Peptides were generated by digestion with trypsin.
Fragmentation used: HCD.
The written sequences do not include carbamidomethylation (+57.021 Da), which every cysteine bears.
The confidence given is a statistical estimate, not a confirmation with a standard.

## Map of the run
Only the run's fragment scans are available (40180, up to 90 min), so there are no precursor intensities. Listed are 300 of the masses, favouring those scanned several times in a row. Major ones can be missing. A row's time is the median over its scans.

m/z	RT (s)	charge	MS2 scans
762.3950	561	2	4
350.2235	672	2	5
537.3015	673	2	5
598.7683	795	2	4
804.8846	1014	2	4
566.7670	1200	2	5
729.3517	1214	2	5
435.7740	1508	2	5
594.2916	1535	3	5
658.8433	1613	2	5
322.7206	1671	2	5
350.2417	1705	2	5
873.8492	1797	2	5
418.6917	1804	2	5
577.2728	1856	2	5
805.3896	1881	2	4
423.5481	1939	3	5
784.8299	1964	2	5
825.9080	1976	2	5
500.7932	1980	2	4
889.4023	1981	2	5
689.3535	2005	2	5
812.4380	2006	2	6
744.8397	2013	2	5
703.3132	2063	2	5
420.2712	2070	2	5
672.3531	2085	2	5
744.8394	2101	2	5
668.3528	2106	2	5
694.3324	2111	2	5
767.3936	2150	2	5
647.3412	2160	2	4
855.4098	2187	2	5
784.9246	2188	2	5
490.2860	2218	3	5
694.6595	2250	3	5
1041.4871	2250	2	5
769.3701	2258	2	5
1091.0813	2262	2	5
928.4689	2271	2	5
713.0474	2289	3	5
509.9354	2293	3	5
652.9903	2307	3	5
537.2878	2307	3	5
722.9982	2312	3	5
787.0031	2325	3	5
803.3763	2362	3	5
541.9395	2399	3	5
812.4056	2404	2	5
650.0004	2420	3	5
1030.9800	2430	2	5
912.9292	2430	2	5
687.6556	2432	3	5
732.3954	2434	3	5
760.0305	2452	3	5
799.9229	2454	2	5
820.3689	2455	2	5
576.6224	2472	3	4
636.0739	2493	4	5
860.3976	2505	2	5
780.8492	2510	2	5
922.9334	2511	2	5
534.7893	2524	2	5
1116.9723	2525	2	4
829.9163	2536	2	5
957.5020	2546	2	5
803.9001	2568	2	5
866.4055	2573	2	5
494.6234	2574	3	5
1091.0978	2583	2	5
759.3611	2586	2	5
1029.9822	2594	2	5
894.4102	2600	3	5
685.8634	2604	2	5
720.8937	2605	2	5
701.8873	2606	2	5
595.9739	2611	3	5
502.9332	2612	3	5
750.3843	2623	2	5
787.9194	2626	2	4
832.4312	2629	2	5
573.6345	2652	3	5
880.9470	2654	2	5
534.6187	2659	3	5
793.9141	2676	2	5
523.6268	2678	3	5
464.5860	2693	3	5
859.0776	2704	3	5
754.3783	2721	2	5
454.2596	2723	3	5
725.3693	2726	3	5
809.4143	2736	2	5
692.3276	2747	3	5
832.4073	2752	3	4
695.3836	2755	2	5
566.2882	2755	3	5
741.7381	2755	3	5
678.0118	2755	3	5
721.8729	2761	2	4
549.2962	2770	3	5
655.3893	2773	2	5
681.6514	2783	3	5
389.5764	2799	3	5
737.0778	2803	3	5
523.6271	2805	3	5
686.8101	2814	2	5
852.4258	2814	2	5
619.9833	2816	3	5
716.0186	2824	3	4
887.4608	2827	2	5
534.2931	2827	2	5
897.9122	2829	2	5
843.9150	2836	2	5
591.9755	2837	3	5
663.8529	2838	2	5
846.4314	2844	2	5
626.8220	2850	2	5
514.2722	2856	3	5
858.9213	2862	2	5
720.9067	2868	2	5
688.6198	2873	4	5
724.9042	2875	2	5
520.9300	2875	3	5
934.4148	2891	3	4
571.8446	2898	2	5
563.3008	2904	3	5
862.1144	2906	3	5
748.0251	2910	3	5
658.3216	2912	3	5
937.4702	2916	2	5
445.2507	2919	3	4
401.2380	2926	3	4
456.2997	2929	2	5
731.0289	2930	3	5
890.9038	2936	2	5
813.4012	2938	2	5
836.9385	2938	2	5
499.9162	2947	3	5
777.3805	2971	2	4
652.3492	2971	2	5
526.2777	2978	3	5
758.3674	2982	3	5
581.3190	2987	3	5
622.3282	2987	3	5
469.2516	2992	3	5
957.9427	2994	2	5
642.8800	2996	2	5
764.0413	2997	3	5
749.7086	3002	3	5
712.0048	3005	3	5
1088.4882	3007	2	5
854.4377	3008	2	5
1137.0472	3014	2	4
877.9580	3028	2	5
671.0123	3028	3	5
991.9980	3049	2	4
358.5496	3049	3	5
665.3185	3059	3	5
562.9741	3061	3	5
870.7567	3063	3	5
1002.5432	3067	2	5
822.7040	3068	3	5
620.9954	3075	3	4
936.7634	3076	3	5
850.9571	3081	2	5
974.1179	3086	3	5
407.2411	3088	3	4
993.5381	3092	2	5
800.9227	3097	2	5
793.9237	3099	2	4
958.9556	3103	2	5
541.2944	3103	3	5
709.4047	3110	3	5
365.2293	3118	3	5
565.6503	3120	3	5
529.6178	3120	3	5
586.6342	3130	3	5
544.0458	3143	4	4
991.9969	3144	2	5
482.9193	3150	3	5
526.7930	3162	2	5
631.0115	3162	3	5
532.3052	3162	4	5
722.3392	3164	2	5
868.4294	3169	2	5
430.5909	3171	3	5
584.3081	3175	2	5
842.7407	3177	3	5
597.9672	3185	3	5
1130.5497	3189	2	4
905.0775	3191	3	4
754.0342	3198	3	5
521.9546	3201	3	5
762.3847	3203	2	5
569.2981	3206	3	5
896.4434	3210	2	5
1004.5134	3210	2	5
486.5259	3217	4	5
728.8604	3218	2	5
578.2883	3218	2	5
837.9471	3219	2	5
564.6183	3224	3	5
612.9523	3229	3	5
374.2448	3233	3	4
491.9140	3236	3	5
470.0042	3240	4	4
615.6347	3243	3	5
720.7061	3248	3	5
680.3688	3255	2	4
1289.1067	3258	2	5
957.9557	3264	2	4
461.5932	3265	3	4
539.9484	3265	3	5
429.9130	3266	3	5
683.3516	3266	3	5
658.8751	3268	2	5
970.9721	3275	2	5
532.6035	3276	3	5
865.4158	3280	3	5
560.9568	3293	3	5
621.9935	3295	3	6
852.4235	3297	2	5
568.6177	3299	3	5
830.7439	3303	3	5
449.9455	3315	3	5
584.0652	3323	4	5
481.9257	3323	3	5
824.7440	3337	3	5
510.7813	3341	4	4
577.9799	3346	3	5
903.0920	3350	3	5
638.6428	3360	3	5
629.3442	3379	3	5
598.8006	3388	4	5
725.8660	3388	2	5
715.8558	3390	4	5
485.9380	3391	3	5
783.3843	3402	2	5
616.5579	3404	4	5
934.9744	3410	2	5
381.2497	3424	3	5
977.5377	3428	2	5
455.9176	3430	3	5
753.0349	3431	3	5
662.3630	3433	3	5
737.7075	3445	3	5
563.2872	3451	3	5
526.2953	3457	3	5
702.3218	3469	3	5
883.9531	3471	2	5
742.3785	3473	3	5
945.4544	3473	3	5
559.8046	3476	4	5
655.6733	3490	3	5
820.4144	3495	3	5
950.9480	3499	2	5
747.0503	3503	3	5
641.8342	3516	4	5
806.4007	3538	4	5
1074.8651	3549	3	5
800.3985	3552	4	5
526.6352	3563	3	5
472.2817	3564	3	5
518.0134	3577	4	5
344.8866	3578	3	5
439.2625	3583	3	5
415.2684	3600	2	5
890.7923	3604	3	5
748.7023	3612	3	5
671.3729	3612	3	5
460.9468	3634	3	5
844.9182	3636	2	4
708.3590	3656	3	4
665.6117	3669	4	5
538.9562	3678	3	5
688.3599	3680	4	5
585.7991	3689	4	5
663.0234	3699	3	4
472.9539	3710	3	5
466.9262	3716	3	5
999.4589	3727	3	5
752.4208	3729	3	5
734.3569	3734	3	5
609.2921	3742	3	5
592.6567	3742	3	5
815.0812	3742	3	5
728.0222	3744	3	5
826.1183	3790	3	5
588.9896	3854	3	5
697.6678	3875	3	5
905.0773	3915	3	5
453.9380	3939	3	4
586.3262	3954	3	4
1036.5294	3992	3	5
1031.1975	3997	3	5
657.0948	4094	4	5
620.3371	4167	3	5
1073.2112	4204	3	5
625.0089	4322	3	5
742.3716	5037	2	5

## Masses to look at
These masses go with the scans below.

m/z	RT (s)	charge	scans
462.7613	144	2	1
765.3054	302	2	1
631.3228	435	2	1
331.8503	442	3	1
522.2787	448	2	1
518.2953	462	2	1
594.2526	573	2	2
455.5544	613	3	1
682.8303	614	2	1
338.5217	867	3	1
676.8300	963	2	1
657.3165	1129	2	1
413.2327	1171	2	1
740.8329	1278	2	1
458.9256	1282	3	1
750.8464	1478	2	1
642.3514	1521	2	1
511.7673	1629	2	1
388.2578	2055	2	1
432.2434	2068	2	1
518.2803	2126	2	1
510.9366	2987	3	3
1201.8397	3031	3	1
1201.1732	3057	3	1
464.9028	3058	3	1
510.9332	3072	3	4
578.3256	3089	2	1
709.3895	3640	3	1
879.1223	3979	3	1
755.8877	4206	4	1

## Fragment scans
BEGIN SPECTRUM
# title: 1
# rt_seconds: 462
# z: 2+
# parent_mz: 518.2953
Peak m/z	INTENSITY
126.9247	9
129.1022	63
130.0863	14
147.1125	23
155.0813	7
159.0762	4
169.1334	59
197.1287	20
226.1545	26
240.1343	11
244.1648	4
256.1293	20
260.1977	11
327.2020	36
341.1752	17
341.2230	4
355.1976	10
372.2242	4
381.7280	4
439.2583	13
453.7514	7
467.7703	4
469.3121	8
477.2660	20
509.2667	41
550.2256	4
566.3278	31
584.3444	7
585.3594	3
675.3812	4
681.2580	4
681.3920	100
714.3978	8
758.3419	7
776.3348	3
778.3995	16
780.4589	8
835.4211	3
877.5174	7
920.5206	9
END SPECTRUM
Hits: {"KPEATPAPPK": "low"}
Fragment annotation:
y1 +K	147.1125
y2 +P	244.1648
y7	681.3920
b2 +KP	226.1545
b3 +E	355.1976
y1-H2O	129.1022
y1-NH3	130.0863
b5-H2O	509.2667
a3	327.2020

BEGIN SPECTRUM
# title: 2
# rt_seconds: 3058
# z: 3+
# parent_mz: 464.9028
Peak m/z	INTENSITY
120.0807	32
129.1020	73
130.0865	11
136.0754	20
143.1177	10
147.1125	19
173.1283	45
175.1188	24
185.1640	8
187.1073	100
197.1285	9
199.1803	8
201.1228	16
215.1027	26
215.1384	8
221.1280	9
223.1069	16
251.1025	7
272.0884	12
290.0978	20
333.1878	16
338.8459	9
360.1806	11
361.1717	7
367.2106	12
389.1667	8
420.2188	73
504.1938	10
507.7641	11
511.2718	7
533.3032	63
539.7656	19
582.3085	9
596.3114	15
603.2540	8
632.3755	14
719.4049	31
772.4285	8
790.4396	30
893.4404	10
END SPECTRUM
Hits: {"DVSSDVASVLSASR": "high"}
Fragment annotation:
y1 +R	175.1188
y3 +AS	333.1878
y4 +S	420.2188
y5 +L	533.3032
y6 +V	632.3755
y7 +S	719.4049
y8 +A	790.4396
b2 +DV	215.1027
b4 +SS	389.1667
b5 +D	504.1938
y8-H2O	772.4285
a2	187.1073
a4	361.1717
internal-LS-CO	173.1283
internal-LS	201.1228
internal-SSD-H2O	272.0884
internal-SSD	290.0978

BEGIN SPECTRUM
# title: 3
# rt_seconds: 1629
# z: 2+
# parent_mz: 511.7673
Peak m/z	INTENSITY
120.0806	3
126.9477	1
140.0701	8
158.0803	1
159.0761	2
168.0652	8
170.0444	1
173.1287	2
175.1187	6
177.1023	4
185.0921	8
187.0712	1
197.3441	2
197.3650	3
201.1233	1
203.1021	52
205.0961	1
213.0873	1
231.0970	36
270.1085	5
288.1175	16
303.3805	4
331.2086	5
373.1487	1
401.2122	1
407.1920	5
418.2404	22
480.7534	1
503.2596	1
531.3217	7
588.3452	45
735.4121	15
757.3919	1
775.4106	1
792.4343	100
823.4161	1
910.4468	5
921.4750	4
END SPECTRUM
Hits: {"TEGFGISGVR": "high"}
Fragment annotation:
y1 +R	175.1187
y3 +GV	331.2086
y4 +S	418.2404
y5 +I	531.3217
y6 +G	588.3452
y7 +F	735.4121
y8 +G	792.4343
y9 +E	921.4750
b2 +TE	231.0970
b3 +G	288.1175
y4-NH3	401.2122
y8-NH3	775.4106
b2-H2O	213.0873
b3-H2O	270.1085
a2	203.1021
internal-EG-CO	159.0761
internal-IS-CO	173.1287
internal-GF-CO	177.1023
internal-EG	187.0712
internal-IS	201.1233
internal-GF	205.0961
immonium F	120.0806

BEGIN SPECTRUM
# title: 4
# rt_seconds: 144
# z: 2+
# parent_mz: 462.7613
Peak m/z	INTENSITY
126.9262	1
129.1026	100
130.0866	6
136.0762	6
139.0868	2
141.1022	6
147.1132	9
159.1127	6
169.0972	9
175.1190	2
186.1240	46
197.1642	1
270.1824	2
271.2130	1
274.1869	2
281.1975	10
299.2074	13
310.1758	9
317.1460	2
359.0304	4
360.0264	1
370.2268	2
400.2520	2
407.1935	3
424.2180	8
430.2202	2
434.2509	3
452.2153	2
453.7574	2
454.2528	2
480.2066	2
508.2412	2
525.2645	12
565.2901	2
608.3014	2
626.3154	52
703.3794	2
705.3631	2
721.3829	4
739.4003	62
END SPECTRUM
Hits: {"GKITTNYK": "high"}
Fragment annotation:
y1 +K	147.1132
y2 +Y	310.1758
y3 +N	424.2180
y4 +T	525.2645
y5 +T	626.3154
y6 +I	739.4003
y7 2+ +K	434.2509
b2 +GK	186.1240
b3 +I	299.2074
b4 +T	400.2520
y1-H2O	129.1026
y1-NH3	130.0866
y3-NH3	407.1935
y4-NH3	508.2412
y5-H2O	608.3014
y6-H2O	721.3829
b2-NH3	169.0972
b3-H2O	281.1975
a3	271.2130
prec-H2O 2+	453.7574
prec-NH3 2+	454.2528
internal-TTN	317.1460
internal-TTNY	480.2066
immonium Y	136.0762

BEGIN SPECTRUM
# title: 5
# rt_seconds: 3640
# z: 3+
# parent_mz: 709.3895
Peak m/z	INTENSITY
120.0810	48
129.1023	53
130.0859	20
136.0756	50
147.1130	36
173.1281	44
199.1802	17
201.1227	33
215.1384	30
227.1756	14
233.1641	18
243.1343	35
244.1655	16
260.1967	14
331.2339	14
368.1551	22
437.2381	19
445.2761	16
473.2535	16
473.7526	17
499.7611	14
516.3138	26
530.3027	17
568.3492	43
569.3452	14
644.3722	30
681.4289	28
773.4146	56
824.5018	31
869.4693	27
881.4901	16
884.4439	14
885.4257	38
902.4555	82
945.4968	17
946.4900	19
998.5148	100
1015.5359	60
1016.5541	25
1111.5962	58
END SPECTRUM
Hits: {"SLDDPKTAGLILEEQANALK": "fairly high"}
Fragment annotation:
y1 +K	147.1130
y2 +L	260.1967
y3 +A	331.2339
y4 +N	445.2761
y5 +A	516.3138
y6 +Q	644.3722
y7 +E	773.4146
y8 +E	902.4555
y9 +L	1015.5359
b2 +SL	201.1227
b9	885.4257
b10 +L	998.5148
b10 2+	499.7611
b11 +I	1111.5962
y1-H2O	129.1023
y1-NH3	130.0859
y8-H2O	884.4439
a2	173.1281
internal-LI-CO	199.1802
internal-LE-CO	215.1384
internal-LI	227.1756
internal-LE	243.1343
internal-PKTAGL	568.3492

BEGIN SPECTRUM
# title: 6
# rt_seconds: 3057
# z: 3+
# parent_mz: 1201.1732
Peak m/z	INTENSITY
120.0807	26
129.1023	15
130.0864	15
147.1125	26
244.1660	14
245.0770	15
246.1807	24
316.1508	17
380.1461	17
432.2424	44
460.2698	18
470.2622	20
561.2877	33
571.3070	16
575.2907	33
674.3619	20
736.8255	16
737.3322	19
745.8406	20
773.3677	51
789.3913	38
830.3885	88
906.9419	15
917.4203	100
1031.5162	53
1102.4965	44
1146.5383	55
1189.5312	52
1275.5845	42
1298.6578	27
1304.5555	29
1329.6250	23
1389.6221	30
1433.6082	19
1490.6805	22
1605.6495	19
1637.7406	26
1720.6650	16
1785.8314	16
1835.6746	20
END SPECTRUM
Hits: {"FRGVDVDELDENTFQDDGDEDSGQSGPDEGEVK picked at isotope +1": "high"}
Fragment annotation:
y1 +K	147.1125
y2 +V	246.1807
y4 +GE	432.2424
y5 +E	561.2877
y7 +PD	773.3677
y8 +G	830.3885
y9 +S	917.4203
y11 +GQ	1102.4965
y12 +S	1189.5312
y13 +D	1304.5555
y14 +E	1433.6082
y16 +GD	1605.6495
y17 +D	1720.6650
b4	460.2698
b5 +D	575.2907
b6 +V	674.3619
b7 +D	789.3913
b9 +EL	1031.5162
b10 +D	1146.5383
b11 +E	1275.5845
b12 +N	1389.6221
b13 +T	1490.6805
b13 2+	745.8406
b14 +F	1637.7406
y1-H2O	129.1023
y1-NH3	130.0864
b13-NH3 2+	737.3322
internal-DE	245.0770
immonium F	120.0807

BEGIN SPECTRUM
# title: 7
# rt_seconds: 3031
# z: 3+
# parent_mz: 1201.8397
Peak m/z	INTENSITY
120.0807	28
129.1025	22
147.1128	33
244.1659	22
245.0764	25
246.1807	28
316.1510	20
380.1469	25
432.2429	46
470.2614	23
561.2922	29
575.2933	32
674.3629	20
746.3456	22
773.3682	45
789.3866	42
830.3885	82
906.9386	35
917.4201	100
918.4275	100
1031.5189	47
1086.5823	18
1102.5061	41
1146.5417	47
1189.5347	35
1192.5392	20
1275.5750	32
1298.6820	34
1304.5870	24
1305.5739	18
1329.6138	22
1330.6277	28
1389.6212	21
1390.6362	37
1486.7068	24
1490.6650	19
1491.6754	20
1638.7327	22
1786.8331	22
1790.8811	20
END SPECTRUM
Hits: {"FRGVDVDELDENTFQDDGDEDSGQSGPDEGEVK picked at isotope +3": "medium", "FRGVDVDELDEN[Deamidated]TFQDDGDEDSGQSGPDEGEVK picked at isotope +2": "very low", "FRGVDVDELDENTFQ[Deamidated]DDGDEDSGQSGPDEGEVK picked at isotope +2": "very low"}
A deamidated peptide is hard to tell from a heavier isotope of the unmodified one.
Fragment annotation (first sequence):
y1 +K	147.1128
y2 +V	246.1807
y4 +GE	432.2429
y5 +E	561.2922
y7 +PD	773.3682
y8 +G	830.3885
y9 +S	917.4201
y11 +GQ	1102.5061
y12 +S	1189.5347
b5	575.2933
b6 +V	674.3629
b7 +D	789.3866
b8 +E	918.4275
b9 +L	1031.5189
b10 +D	1146.5417
b11 +E	1275.5750
b12 +N	1389.6212
b13 +T	1490.6650
y1-H2O	129.1025
internal-DE	245.0764
immonium F	120.0807
b12 13C	1390.6362
b13 13C	1491.6754

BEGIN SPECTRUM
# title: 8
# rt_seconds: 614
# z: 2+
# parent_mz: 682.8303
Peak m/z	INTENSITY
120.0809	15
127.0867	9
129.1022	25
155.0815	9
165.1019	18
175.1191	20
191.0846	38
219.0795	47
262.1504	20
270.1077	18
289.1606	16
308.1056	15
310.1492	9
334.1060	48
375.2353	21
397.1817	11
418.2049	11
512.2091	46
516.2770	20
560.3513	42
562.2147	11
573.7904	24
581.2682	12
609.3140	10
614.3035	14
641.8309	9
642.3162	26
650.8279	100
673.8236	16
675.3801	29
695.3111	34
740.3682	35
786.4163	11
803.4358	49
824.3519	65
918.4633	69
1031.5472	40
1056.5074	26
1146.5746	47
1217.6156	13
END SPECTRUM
Hits: {"M[Oxidation]ADLDQDGKLSR": "high"}
Fragment annotation:
y1 +R	175.1191
y2 +S	262.1504
y3 +L	375.2353
y5 +GK	560.3513
y6 +D	675.3801
y7 +Q	803.4358
y8 +D	918.4633
y9 +L	1031.5472
y9 2+	516.2770
y10 +D	1146.5746
y10 2+	573.7904
y11 +A	1217.6156
y11 2+	609.3140
b2 +M[Oxidation]A	219.0795
b3 +D	334.1060
b5 +LD	562.2147
y7-NH3	786.4163
b2-CH4SO	155.0815
b3-CH4SO	270.1077
a2	191.0846
prec-CH4SO 2+	650.8279
prec-H2O 2+	673.8236

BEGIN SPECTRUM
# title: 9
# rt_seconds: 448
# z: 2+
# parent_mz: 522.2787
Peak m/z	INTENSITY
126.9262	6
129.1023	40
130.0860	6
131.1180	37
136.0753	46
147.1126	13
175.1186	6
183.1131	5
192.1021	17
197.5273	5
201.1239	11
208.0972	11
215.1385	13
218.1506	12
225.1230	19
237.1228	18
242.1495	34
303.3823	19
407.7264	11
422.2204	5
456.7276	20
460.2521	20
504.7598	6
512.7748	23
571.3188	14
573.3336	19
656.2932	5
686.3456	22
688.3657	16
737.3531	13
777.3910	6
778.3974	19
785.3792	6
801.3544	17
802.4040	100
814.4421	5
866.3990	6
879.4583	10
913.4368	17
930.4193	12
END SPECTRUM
Hits: {"LQNDLNQAK": "high"}
Fragment annotation:
y1 +K	147.1126
y2 +A	218.1506
y4 +NQ	460.2521
y5 +L	573.3336
y6 +D	688.3657
y7 +N	802.4040
b2 +LQ	242.1495
y1-H2O	129.1023
y1-NH3	130.0860
y2-NH3	201.1239
y7-NH3	785.3792
y8-NH3	913.4368
y8-H2O 2+	456.7276
b2-NH3	225.1230

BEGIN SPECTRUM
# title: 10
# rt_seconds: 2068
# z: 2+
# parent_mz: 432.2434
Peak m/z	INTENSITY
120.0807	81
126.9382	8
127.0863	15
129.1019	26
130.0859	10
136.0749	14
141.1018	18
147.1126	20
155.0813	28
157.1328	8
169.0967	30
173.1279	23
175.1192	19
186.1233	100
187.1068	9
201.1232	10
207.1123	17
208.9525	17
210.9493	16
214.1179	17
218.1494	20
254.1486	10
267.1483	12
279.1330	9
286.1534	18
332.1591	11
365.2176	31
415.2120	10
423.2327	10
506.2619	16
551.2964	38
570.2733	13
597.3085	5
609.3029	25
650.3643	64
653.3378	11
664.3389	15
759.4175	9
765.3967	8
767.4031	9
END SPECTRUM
Hits: {"NVVWFAK": "high"}
Fragment annotation:
y1 +K	147.1126
y2 +A	218.1494
y3 +F	365.2176
y4 +W	551.2964
y5 +V	650.3643
b2 +NV	214.1179
y1-H2O	129.1019
y1-NH3	130.0859
y2-NH3	201.1232
a2	186.1233
prec-H2O 2+	423.2327
internal-VW	286.1534
immonium F	120.0807

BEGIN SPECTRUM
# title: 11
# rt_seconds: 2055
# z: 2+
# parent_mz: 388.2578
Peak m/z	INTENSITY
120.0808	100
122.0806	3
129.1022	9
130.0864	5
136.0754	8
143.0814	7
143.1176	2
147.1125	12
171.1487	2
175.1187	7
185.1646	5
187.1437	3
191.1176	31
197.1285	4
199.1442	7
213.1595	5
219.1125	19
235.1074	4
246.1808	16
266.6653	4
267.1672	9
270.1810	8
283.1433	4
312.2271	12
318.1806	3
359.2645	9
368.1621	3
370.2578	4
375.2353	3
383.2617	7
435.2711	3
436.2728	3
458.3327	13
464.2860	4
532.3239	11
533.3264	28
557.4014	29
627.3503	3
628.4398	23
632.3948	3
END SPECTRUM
Hits: {"FAVVIVK": "high"}
Fragment annotation:
y1 +K	147.1125
y2 +V	246.1808
y3 +I	359.2645
y4 +V	458.3327
y5 +V	557.4014
y6 +A	628.4398
b2 +FA	219.1125
b3 +V	318.1806
y1-H2O	129.1022
y1-NH3	130.0864
a2	191.1176
internal-VV-CO	171.1487
internal-VI-CO	185.1646
internal-VV	199.1442
internal-VI	213.1595
internal-AVV	270.1810
internal-VVI	312.2271
internal-AVVI	383.2617
immonium F	120.0808

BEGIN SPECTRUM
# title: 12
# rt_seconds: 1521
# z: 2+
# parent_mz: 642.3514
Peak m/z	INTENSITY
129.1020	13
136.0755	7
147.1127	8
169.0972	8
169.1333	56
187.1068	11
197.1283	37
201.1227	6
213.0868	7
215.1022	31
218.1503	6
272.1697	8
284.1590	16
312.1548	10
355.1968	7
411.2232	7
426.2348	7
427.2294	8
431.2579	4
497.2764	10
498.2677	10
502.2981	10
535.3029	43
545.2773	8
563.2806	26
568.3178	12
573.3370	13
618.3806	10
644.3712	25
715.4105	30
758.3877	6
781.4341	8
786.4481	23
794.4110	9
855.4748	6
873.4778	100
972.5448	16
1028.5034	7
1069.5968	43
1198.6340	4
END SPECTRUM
Hits: {"AE[Methyl]PVSAAAAAAAAAK": "fairly high"}
Fragment annotation:
y1 +K	147.1127
y2 +A	218.1503
y5 +AAA	431.2579
y6 +A	502.2981
y7 +A	573.3370
y8 +A	644.3712
y9 +A	715.4105
y10 +A	786.4481
y11 +S	873.4778
y12 +V	972.5448
y13 +P	1069.5968
y13 2+	535.3029
b2 +AE[Methyl]	215.1022
b3 +P	312.1548
b4 +V	411.2232
y1-H2O	129.1020
y2-NH3	201.1227
y11-H2O	855.4748
a2	187.1068
a3	284.1590
internal-PV-CO	169.1333
internal-PV	197.1283
internal-PVSA	355.1968
internal-PVSAA	426.2348

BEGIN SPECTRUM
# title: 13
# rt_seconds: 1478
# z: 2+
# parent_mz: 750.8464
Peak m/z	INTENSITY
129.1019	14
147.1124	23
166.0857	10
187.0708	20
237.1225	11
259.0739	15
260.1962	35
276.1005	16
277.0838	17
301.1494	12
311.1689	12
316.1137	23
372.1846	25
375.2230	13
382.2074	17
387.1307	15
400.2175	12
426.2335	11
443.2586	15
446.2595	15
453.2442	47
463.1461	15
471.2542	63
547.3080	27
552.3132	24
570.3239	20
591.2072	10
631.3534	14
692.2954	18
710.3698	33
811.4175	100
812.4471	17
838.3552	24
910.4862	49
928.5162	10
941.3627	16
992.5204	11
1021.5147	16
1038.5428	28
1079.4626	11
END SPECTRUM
Hits: {"ADEM[Oxidation]QVTYTADIK": "high"}
Fragment annotation:
y1 +K	147.1124
y2 +I	260.1962
y3 +D	375.2230
y4 +A	446.2595
y5 +T	547.3080
y6 +Y	710.3698
y7 +T	811.4175
y8 +V	910.4862
y9 +Q	1038.5428
b2 +AD	187.0708
b3 +E	316.1137
b4 +M[Oxidation]	463.1461
b5 +Q	591.2072
y1-H2O	129.1019
y9-NH3	1021.5147
internal-EM[Oxidation]-H2O	259.0739
internal-M[Oxidation]Q	276.1005
internal-EM[Oxidation]	277.0838

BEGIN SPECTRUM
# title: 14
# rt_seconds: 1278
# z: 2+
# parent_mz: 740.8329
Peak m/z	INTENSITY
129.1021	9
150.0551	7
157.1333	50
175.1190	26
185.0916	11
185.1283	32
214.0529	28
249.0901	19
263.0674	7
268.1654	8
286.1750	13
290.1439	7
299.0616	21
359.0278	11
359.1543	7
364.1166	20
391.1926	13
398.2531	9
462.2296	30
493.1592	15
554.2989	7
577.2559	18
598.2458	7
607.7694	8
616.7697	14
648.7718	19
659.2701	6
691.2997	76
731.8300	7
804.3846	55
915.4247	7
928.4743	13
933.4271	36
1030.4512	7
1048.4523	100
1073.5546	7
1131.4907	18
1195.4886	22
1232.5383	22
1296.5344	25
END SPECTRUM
Hits: {"AITM[Oxidation]DEINDATDR": "high"}
Fragment annotation:
y1 +R	175.1190
y2 +D	290.1439
y3 +T	391.1926
y4 +A	462.2296
y5 +D	577.2559
y6 +N	691.2997
y7 +I	804.3846
y8 +E	933.4271
y9 +D	1048.4523
y10 +M[Oxidation]	1195.4886
y10 2+	598.2458
y11 +T	1296.5344
y11 2+	648.7718
b2 +AI	185.1283
b3 +T	286.1750
y9-H2O	1030.4512
y10-CH4SO	1131.4907
y11-CH4SO	1232.5383
y11-CH4SO 2+	616.7697
b3-H2O	268.1654
b6-H2O	659.2701
a2	157.1333
prec-H2O 2+	731.8300
internal-TM[Oxidation]	249.0901
internal-M[Oxidation]D	263.0674
internal-TM[Oxidation]D	364.1166
internal-TM[Oxidation]DE	493.1592

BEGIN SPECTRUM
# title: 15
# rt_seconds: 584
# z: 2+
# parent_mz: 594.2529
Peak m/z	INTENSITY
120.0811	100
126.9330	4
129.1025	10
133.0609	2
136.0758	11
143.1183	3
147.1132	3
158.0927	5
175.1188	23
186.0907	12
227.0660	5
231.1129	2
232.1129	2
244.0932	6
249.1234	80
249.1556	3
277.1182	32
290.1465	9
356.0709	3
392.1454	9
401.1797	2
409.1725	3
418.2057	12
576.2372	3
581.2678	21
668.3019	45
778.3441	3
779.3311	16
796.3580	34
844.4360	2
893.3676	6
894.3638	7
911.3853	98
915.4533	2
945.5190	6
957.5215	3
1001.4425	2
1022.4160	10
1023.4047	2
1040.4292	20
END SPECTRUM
Hits: {"FEDQSYQDR": "high"}
Fragment annotation:
y1 +R	175.1188
y2 +D	290.1465
y3 +Q	418.2057
y4 +Y	581.2678
y5 +S	668.3019
y6 +Q	796.3580
y7 +D	911.3853
y8 +E	1040.4292
b2 +FE	277.1182
b3 +D	392.1454
y1-NH3	158.0927
y3-NH3	401.1797
y6-H2O	778.3441
y6-NH3	779.3311
y7-H2O	893.3676
y7-NH3	894.3638
y8-H2O	1022.4160
y8-NH3	1023.4047
a2	249.1234
internal-DQ	244.0932
immonium F	120.0811
immonium Y	136.0758

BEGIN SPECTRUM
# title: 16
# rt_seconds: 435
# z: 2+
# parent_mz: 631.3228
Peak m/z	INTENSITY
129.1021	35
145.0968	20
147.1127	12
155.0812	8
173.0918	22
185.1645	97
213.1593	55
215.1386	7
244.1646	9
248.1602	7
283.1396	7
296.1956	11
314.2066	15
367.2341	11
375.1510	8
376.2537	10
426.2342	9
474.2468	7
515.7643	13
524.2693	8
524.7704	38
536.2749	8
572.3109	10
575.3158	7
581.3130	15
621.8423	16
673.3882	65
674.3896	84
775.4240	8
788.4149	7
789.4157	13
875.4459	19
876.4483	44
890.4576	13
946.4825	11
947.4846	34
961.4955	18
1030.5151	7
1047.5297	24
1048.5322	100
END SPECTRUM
Hits: {"ATQADTVQNVSK": "high"}
Fragment annotation:
y1 +K	147.1127
y5	575.3158
y6 +V	674.3896
y7 +T	775.4240
y8 +D	890.4576
y9 +A	961.4955
b2 +AT	173.0918
y1-H2O	129.1021
y10-H2O 2+	536.2749
b2-H2O	155.0812
b3-H2O	283.1396
a2	145.0968

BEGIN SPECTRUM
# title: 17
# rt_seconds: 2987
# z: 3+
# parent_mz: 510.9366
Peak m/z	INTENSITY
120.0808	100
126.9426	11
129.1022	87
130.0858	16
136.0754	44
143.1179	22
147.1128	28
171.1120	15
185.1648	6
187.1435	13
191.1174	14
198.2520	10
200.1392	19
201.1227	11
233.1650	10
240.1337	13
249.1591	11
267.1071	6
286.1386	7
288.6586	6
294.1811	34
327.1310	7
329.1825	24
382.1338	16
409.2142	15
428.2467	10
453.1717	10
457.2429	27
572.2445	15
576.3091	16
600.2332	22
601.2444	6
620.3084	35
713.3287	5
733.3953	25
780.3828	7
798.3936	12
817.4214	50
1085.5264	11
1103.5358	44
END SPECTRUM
Hits: not identified

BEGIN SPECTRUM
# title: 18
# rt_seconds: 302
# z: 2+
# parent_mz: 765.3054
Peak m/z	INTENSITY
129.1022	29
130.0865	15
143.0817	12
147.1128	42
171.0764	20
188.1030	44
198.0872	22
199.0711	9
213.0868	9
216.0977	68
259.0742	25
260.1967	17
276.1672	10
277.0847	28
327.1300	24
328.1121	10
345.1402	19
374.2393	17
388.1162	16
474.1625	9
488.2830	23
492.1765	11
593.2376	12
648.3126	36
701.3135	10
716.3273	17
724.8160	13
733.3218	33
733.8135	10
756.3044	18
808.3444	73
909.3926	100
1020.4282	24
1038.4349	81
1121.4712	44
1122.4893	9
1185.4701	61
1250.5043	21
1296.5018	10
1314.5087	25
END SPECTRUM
Hits: {"NTEM[Oxidation]ETCCNNIK": "high"}
Fragment annotation:
y1 +K	147.1128
y2 +I	260.1967
y3 +N	374.2393
y4 +N	488.2830
y5 +C	648.3126
y6 +C	808.3444
y7 +T	909.3926
y8 +E	1038.4349
y9 +M[Oxidation]	1185.4701
y9 2+	593.2376
y10 +E	1314.5087
b2 +NT	216.0977
b3 +E	345.1402
b4 +M[Oxidation]	492.1765
y1-H2O	129.1022
y1-NH3	130.0865
y8-H2O	1020.4282
y9-CH4SO	1121.4712
y10-H2O	1296.5018
b2-H2O	198.0872
b2-NH3	199.0711
b3-H2O	327.1300
b3-NH3	328.1121
b4-H2O	474.1625
a2	188.1030
prec-H2O 2+	756.3044
internal-EM[Oxidation]-H2O	259.0742
internal-EM[Oxidation]	277.0847

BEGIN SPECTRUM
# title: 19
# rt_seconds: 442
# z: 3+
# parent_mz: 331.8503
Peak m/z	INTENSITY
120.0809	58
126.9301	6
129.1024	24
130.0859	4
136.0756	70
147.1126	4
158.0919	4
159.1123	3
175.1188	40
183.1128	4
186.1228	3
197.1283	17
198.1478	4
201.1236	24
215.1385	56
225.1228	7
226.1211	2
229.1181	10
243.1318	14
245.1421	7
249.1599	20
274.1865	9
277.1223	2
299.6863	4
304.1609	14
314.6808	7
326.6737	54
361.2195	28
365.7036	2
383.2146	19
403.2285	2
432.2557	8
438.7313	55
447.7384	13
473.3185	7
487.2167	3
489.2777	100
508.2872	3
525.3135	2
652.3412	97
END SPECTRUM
Hits: {"VELYGKER": "high"}
Fragment annotation:
y1 +R	175.1188
y2 +E	304.1609
y3 +K	432.2557
y4 +G	489.2777
y4 2+	245.1421
y5 +Y	652.3412
y5 2+	326.6737
y6 2+ +L	383.2146
y7 2+ +E	447.7384
b2 +VE	229.1181
y1-NH3	158.0919
y7-H2O 2+	438.7313
a2	201.1236
internal-GK	186.1228
internal-EL-CO	215.1385
internal-EL-H2O	225.1228
internal-EL	243.1318
immonium Y	136.0756

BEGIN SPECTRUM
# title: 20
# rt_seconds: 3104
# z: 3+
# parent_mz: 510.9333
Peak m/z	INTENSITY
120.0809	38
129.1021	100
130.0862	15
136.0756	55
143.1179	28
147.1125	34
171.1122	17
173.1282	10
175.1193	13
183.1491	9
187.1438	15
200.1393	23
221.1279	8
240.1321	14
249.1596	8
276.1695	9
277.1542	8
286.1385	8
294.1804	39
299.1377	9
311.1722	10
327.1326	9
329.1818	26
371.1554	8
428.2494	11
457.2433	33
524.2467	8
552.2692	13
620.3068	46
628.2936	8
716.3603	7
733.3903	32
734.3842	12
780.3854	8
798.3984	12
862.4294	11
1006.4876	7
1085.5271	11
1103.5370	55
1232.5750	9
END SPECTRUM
Hits: not identified

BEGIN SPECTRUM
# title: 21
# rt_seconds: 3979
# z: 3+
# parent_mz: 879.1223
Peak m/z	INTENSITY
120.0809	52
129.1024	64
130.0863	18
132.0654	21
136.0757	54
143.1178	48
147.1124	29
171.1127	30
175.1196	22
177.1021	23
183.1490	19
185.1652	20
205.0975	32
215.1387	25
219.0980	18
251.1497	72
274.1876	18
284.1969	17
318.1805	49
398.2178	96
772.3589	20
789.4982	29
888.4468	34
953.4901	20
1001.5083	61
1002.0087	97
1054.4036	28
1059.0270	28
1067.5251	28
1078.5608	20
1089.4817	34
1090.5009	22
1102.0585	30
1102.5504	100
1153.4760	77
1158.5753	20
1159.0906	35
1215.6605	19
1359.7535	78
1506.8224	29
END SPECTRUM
Hits: {"GFLLSNPSTEEIDKTLSQAQEVAR picked at isotope +2": "medium", "GFLLSN[Deamidated]PSTEEIDKTLSQAQEVAR picked at isotope +1": "very low"}
A deamidated peptide is hard to tell from a heavier isotope of the unmodified one.
Fragment annotation (first sequence):
y1 +R	175.1196
y8	888.4468
y18 2+	1001.5083
y20 2+ +SN	1102.0585
y21 2+ +L	1158.5753
b2 +GF	205.0975
b3 +L	318.1805
a2	177.1021
immonium F	120.0809
y18 2+ 13C	1002.0087
y20 2+ 13C	1102.5504

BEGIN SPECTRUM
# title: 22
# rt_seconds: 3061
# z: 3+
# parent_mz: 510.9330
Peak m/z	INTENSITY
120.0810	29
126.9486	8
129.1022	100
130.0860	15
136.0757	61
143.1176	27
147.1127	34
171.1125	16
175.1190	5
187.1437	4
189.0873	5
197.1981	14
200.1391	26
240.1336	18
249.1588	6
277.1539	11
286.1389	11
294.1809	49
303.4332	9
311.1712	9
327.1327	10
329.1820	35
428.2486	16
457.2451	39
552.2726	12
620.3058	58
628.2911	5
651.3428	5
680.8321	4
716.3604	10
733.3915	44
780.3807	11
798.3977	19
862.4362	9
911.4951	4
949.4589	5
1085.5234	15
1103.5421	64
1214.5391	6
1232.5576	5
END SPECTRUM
Hits: {"VAKD[Methyl]PGSELYYFK": "low", "VAK[Methyl]DPGSELYYFK": "very low"}
The peaks do not settle the modification site.
Fragment annotation (first sequence):
y1 +K	147.1127
y2 +F	294.1809
y3 +Y	457.2451
y4 +Y	620.3058
y5 +L	733.3915
y6 +E	862.4362
y7 +S	949.4589
y9 +PG	1103.5421
y9 2+	552.2726
y11 2+ +KD[Methyl]	680.8321
y12 2+ +A	716.3604
b2 +VA	171.1125
b4 +KD[Methyl]	428.2486
b8	798.3977
y1-H2O	129.1022
y1-NH3	130.0860
y2-NH3	277.1539
y9-H2O	1085.5234
b7-H2O	651.3428
b8-H2O	780.3807
a2	143.1176
internal-AK	200.1391
internal-YY	327.1327
internal-AKD[Methyl]	329.1820
immonium F	120.0810
immonium Y	136.0757

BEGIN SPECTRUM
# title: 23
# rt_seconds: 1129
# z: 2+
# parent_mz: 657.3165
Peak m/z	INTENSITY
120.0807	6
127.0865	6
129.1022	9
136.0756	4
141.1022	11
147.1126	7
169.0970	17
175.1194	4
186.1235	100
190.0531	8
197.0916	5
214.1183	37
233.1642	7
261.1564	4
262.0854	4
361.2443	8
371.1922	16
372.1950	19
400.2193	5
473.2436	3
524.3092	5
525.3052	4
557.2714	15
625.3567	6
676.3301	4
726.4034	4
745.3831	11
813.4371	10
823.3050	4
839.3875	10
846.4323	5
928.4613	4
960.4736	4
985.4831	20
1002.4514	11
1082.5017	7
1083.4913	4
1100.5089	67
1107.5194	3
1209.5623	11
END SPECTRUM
Hits: {"NVDGDSTTYTIK": "high"}
Fragment annotation:
y1 +K	147.1126
y3 +TI	361.2443
y4 +Y	524.3092
y5 +T	625.3567
y6 +T	726.4034
y7 +S	813.4371
y8 +D	928.4613
y9 +G	985.4831
y10 +D	1100.5089
b2 +NV	214.1183
y1-H2O	129.1022
y10-H2O	1082.5017
y10-NH3	1083.4913
b2-NH3	197.0916
a2	186.1235
immonium Y	136.0756

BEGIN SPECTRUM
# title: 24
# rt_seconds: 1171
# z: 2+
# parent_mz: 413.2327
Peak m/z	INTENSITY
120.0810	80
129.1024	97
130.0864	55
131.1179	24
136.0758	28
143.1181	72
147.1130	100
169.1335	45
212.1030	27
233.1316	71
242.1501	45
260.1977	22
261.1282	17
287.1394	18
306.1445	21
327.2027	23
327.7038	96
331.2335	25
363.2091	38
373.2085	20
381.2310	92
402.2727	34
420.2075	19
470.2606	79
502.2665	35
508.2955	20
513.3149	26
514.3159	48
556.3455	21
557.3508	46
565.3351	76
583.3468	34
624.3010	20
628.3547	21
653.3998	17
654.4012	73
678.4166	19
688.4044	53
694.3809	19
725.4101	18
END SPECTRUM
Hits: {"M[Oxidation]LYAAIK": "fairly high"}
Fragment annotation:
y1 +K	147.1130
y2 +I	260.1977
y3 +A	331.2335
y4 +A	402.2727
y5 +Y	565.3351
y6 +L	678.4166
b2 +M[Oxidation]L	261.1282
y1-H2O	129.1024
y1-NH3	130.0864
b5-CH4SO	502.2665
a2	233.1316
prec-CH4SO 2+	381.2310
internal-YAA	306.1445
immonium Y	136.0758

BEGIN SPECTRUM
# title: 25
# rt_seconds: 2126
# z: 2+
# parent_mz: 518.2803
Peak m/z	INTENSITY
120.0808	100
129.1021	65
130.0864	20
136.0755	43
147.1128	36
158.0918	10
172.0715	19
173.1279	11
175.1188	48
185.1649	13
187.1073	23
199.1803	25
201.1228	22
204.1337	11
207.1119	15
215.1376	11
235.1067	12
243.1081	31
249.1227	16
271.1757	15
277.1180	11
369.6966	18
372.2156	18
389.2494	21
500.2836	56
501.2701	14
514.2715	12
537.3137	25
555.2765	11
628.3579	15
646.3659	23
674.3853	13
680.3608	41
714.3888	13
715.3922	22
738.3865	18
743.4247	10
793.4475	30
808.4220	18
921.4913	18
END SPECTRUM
Hits: {"NGAISFLEGK": "fairly high"}
Fragment annotation:
y1 +K	147.1128
y2 +G	204.1337
y6	680.3608
y7 +I	793.4475
b2 +NG	172.0715
b3 +A	243.1081
y1-H2O	129.1021
y1-NH3	130.0864
y2-NH3	187.1073
immonium F	120.0808

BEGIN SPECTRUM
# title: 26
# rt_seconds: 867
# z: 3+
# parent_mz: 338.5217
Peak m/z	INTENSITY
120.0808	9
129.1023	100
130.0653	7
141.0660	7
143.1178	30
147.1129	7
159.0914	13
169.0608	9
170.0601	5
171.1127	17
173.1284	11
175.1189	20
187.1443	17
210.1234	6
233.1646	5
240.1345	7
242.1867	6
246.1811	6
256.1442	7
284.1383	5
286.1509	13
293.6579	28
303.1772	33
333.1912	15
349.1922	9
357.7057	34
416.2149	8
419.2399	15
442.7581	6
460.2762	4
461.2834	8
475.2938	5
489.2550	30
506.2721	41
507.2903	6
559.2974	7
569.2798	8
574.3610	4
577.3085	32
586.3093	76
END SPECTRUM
Hits: {"EGLKPWQR": "high"}
Fragment annotation:
y1 +R	175.1189
y2 +Q	303.1772
y3 +W	489.2550
y4 +P	586.3093
y4 2+	293.6579
y5 2+ +K	357.7057
y7 2+ +GL	442.7581
y2-NH3	286.1509
y4-NH3	569.2798
y5-NH3 2+	349.1922
b2-H2O	169.0608
b5-H2O	507.2903
internal-GL-CO	143.1178
internal-GL	171.1127
internal-LK	242.1867
internal-PW-CO	256.1442
internal-PW	284.1383
immonium W	159.0914

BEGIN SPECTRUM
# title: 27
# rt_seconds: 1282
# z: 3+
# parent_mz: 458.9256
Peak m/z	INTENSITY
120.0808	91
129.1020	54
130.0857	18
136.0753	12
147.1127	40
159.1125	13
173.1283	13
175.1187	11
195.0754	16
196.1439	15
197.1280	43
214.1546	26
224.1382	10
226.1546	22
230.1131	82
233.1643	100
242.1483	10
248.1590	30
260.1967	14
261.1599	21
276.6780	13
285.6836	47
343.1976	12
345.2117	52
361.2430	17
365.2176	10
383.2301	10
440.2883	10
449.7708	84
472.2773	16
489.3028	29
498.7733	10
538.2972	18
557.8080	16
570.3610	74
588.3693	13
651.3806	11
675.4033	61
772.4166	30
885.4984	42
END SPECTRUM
Hits: {"FITQISDPKPTK": "high"}
Fragment annotation:
y1 +K	147.1127
y2 +T	248.1590
y3 +P	345.2117
y5 +PK	570.3610
y5 2+	285.6836
y6 2+ +D	343.1976
y7 +S	772.4166
y8 +I	885.4984
y10 2+ +TQ	557.8080
b2 +FI	261.1599
y1-H2O	129.1020
y1-NH3	130.0857
y5-H2O 2+	276.6780
y9-NH3 2+	498.7733
a2	233.1643
internal-PK	226.1546
internal-TQ	230.1131
immonium F	120.0808
Probably mixed in: QLSVQITK, charge 2, m/z 458.78; its peaks: b2 242.1483, y3 361.2430, y4 489.3028, y5 588.3693, y6 675.4033

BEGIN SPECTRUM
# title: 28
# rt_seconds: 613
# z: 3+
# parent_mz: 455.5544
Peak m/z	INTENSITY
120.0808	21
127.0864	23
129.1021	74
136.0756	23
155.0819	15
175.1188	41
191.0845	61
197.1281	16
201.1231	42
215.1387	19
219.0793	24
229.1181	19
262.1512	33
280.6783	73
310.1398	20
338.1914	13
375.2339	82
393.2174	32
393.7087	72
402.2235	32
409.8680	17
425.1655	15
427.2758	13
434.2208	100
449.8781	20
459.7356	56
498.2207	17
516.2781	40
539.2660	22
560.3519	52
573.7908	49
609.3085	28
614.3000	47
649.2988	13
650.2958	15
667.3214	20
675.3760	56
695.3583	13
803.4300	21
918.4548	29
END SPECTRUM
Same neutral mass as scan 8, at another charge and at about the same time. Shared peaks include that scan's y3, y5, y6, y7, y8, y9 2+, y10 2+ and y11 2+.
Hits: {"M[Oxidation]ADLDQDGKLSR": "high"}
Fragment annotation:
y1 +R	175.1188
y2 +S	262.1512
y3 +L	375.2339
y5 +GK	560.3519
y5 2+	280.6783
y6 +D	675.3760
y6 2+	338.1914
y7 +Q	803.4300
y7 2+	402.2235
y8 +D	918.4548
y8 2+	459.7356
y9 2+ +L	516.2781
y10 2+ +D	573.7908
y11 2+ +A	609.3085
b2 +M[Oxidation]A	219.0793
y7-H2O 2+	393.2174
y7-NH3 2+	393.7087
b2-CH4SO	155.0819
b5-CH4SO	498.2207
a2	191.0845
prec-CH4SO 3+	434.2208
prec-NH3 3+	449.8781
internal-LS	201.1231
internal-DL	229.1181

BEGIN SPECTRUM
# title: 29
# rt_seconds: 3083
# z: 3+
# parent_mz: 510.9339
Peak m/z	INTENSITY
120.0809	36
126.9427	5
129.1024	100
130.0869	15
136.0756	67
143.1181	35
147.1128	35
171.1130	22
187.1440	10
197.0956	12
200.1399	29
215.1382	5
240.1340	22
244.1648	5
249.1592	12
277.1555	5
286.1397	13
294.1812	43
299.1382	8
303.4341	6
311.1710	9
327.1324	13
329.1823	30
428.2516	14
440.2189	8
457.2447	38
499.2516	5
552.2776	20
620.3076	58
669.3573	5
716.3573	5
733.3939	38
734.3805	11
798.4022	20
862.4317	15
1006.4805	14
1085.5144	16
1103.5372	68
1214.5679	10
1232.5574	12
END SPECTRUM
Hits: {"VAKD[Methyl]PGSELYYFK": "medium", "VAK[Methyl]DPGSELYYFK": "very low"}
The peaks do not settle the modification site.
Fragment annotation (first sequence):
y1 +K	147.1128
y2 +F	294.1812
y3 +Y	457.2447
y4 +Y	620.3076
y5 +L	733.3939
y6 +E	862.4317
y8 +GS	1006.4805
y9 +P	1103.5372
y9 2+	552.2776
y12 2+ +AKD[Methyl]	716.3573
b2 +VA	171.1130
b4 +KD[Methyl]	428.2516
b7 +PGS	669.3573
b8 +E	798.4022
y1-H2O	129.1024
y1-NH3	130.0869
y2-NH3	277.1555
y3-NH3	440.2189
y9-H2O	1085.5144
y10-H2O	1214.5679
a2	143.1181
internal-AK	200.1399
internal-YY-CO	299.1382
internal-YY	327.1324
internal-AKD[Methyl]	329.1823
immonium F	120.0809
immonium Y	136.0756

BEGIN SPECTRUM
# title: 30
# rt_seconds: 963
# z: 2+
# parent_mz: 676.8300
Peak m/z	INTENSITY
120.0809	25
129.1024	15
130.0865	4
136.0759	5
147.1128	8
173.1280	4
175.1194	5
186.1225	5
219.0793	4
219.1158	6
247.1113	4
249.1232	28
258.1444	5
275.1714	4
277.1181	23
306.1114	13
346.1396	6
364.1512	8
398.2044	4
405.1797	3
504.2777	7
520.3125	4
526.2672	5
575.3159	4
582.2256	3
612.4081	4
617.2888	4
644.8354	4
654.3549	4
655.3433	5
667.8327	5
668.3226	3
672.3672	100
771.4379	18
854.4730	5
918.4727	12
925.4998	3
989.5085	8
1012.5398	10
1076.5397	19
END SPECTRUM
Hits: {"FESAM[Oxidation]VPATQQK": "high"}
Fragment annotation:
y1 +K	147.1128
y2 +Q	275.1714
y4 +TQ	504.2777
y5 +A	575.3159
y6 +P	672.3672
y7 +V	771.4379
y8 +M[Oxidation]	918.4727
y9 +A	989.5085
y10 +S	1076.5397
b2 +FE	277.1181
b3 +S	364.1512
b5 +AM[Oxidation]	582.2256
y1-H2O	129.1024
y1-NH3	130.0865
y2-NH3	258.1444
y6-H2O	654.3549
y6-NH3	655.3433
y8-CH4SO	854.4730
y10-CH4SO	1012.5398
b3-H2O	346.1396
b6-CH4SO	617.2888
a2	249.1232
prec-NH3 2+	668.3226
internal-AM[Oxidation]	219.0793
internal-M[Oxidation]V-CO	219.1158
internal-M[Oxidation]V	247.1113
internal-SAM[Oxidation]	306.1114
internal-PATQ	398.2044
internal-SAM[Oxidation]V	405.1797
immonium F	120.0809

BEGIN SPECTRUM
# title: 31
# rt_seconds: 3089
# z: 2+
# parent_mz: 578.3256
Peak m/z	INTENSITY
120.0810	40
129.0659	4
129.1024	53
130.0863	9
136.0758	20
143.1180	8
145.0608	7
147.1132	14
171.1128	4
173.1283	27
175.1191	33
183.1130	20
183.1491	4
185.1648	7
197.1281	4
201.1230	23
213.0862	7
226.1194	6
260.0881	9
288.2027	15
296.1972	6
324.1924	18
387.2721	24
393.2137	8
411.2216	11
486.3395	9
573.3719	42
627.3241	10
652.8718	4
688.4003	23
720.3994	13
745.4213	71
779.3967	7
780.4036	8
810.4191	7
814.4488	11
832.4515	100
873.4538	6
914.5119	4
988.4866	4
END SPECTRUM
Hits: {"[Gln->pyro-Glu]-QVLSGDSVVIR": "fairly high"}
Fragment annotation:
y1 +R	175.1191
y2 +I	288.2027
y3 +V	387.2721
y4 +V	486.3395
y5 +S	573.3719
y6 +D	688.4003
y7 +G	745.4213
y8 +S	832.4515
b3 +[Gln->pyro-Glu]-QVL	324.1924
b4 +S	411.2216
y8-H2O	814.4488
b4-H2O	393.2137
a2	183.1130
a3	296.1972
internal-SG	145.0608
internal-LS-CO	173.1283
internal-LS	201.1230
internal-SGD	260.0881

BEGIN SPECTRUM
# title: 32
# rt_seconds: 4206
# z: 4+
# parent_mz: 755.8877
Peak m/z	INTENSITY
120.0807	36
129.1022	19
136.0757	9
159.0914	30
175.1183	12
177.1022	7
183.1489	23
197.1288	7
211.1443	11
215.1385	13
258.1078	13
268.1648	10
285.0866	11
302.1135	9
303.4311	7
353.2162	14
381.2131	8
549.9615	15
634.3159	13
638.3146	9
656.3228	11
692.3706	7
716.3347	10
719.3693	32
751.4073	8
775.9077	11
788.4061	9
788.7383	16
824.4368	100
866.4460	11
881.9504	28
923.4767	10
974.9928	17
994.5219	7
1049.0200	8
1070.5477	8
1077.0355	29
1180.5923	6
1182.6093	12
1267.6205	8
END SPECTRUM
Hits: {"ELGVQEPIGFWDPLGLSADKDEATFKR picked at isotope +2": "high"}
Fragment annotation:
y1 +R	175.1183
y6	751.4073
y8 +KD	994.5219
y10 +AD	1180.5923
y11 +S	1267.6205
y11 2+	634.3159
y13 2+ +GL	719.3693
y14 2+ +L	775.9077
y15 2+ +P	824.4368
y15 3+	549.9615
y16 2+ +D	881.9504
y17 2+ +W	974.9928
y21 3+	788.4061
b6	656.3228
b9 +PIG	923.4767
b10 +F	1070.5477
b20 2+	1077.0355
b4-H2O	381.2131
b6-H2O	638.3146
a2	215.1385
internal-PI-CO	183.1489
internal-PI	211.1443
internal-QE	258.1078
internal-PIG	268.1648
internal-WD	302.1135
internal-PIGFWD	716.3347
immonium F	120.0807
immonium W	159.0914
y21 3+ 13C	788.7383

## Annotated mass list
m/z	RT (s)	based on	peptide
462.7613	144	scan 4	GKITTNYK
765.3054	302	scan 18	NTEM[Oxidation]ETCCNNIK
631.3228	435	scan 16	ATQADTVQNVSK
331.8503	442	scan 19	VELYGKER
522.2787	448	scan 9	LQNDLNQAK
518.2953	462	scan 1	KPEATPAPPK (only a guess)
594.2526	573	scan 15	FEDQSYQDR
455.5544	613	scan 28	M[Oxidation]ADLDQDGKLSR
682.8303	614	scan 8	M[Oxidation]ADLDQDGKLSR
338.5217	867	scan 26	EGLKPWQR
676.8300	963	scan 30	FESAM[Oxidation]VPATQQK
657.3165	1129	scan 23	NVDGDSTTYTIK
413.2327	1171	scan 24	M[Oxidation]LYAAIK
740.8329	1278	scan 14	AITM[Oxidation]DEINDATDR
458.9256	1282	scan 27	FITQISDPKPTK
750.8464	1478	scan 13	ADEM[Oxidation]QVTYTADIK
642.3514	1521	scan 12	AE[Methyl]PVSAAAAAAAAAK
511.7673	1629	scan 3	TEGFGISGVR
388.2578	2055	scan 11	FAVVIVK
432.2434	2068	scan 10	NVVWFAK
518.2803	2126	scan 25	NGAISFLEGK
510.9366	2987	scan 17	unknown
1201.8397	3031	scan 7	FRGVDVDELDENTFQDDGDEDSGQSGPDEGEVK picked at isotope +3 (uncertain)
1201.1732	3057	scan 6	FRGVDVDELDENTFQDDGDEDSGQSGPDEGEVK picked at isotope +1
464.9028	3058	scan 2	DVSSDVASVLSASR
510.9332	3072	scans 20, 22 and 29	VAKD[Methyl]PGSELYYFK (site uncertain)
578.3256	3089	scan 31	[Gln->pyro-Glu]-QVLSGDSVVIR
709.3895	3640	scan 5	SLDDPKTAGLILEEQANALK
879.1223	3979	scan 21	GFLLSNPSTEEIDKTLSQAQEVAR picked at isotope +2 (uncertain)
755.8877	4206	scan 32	ELGVQEPIGFWDPLGLSADKDEATFKR picked at isotope +2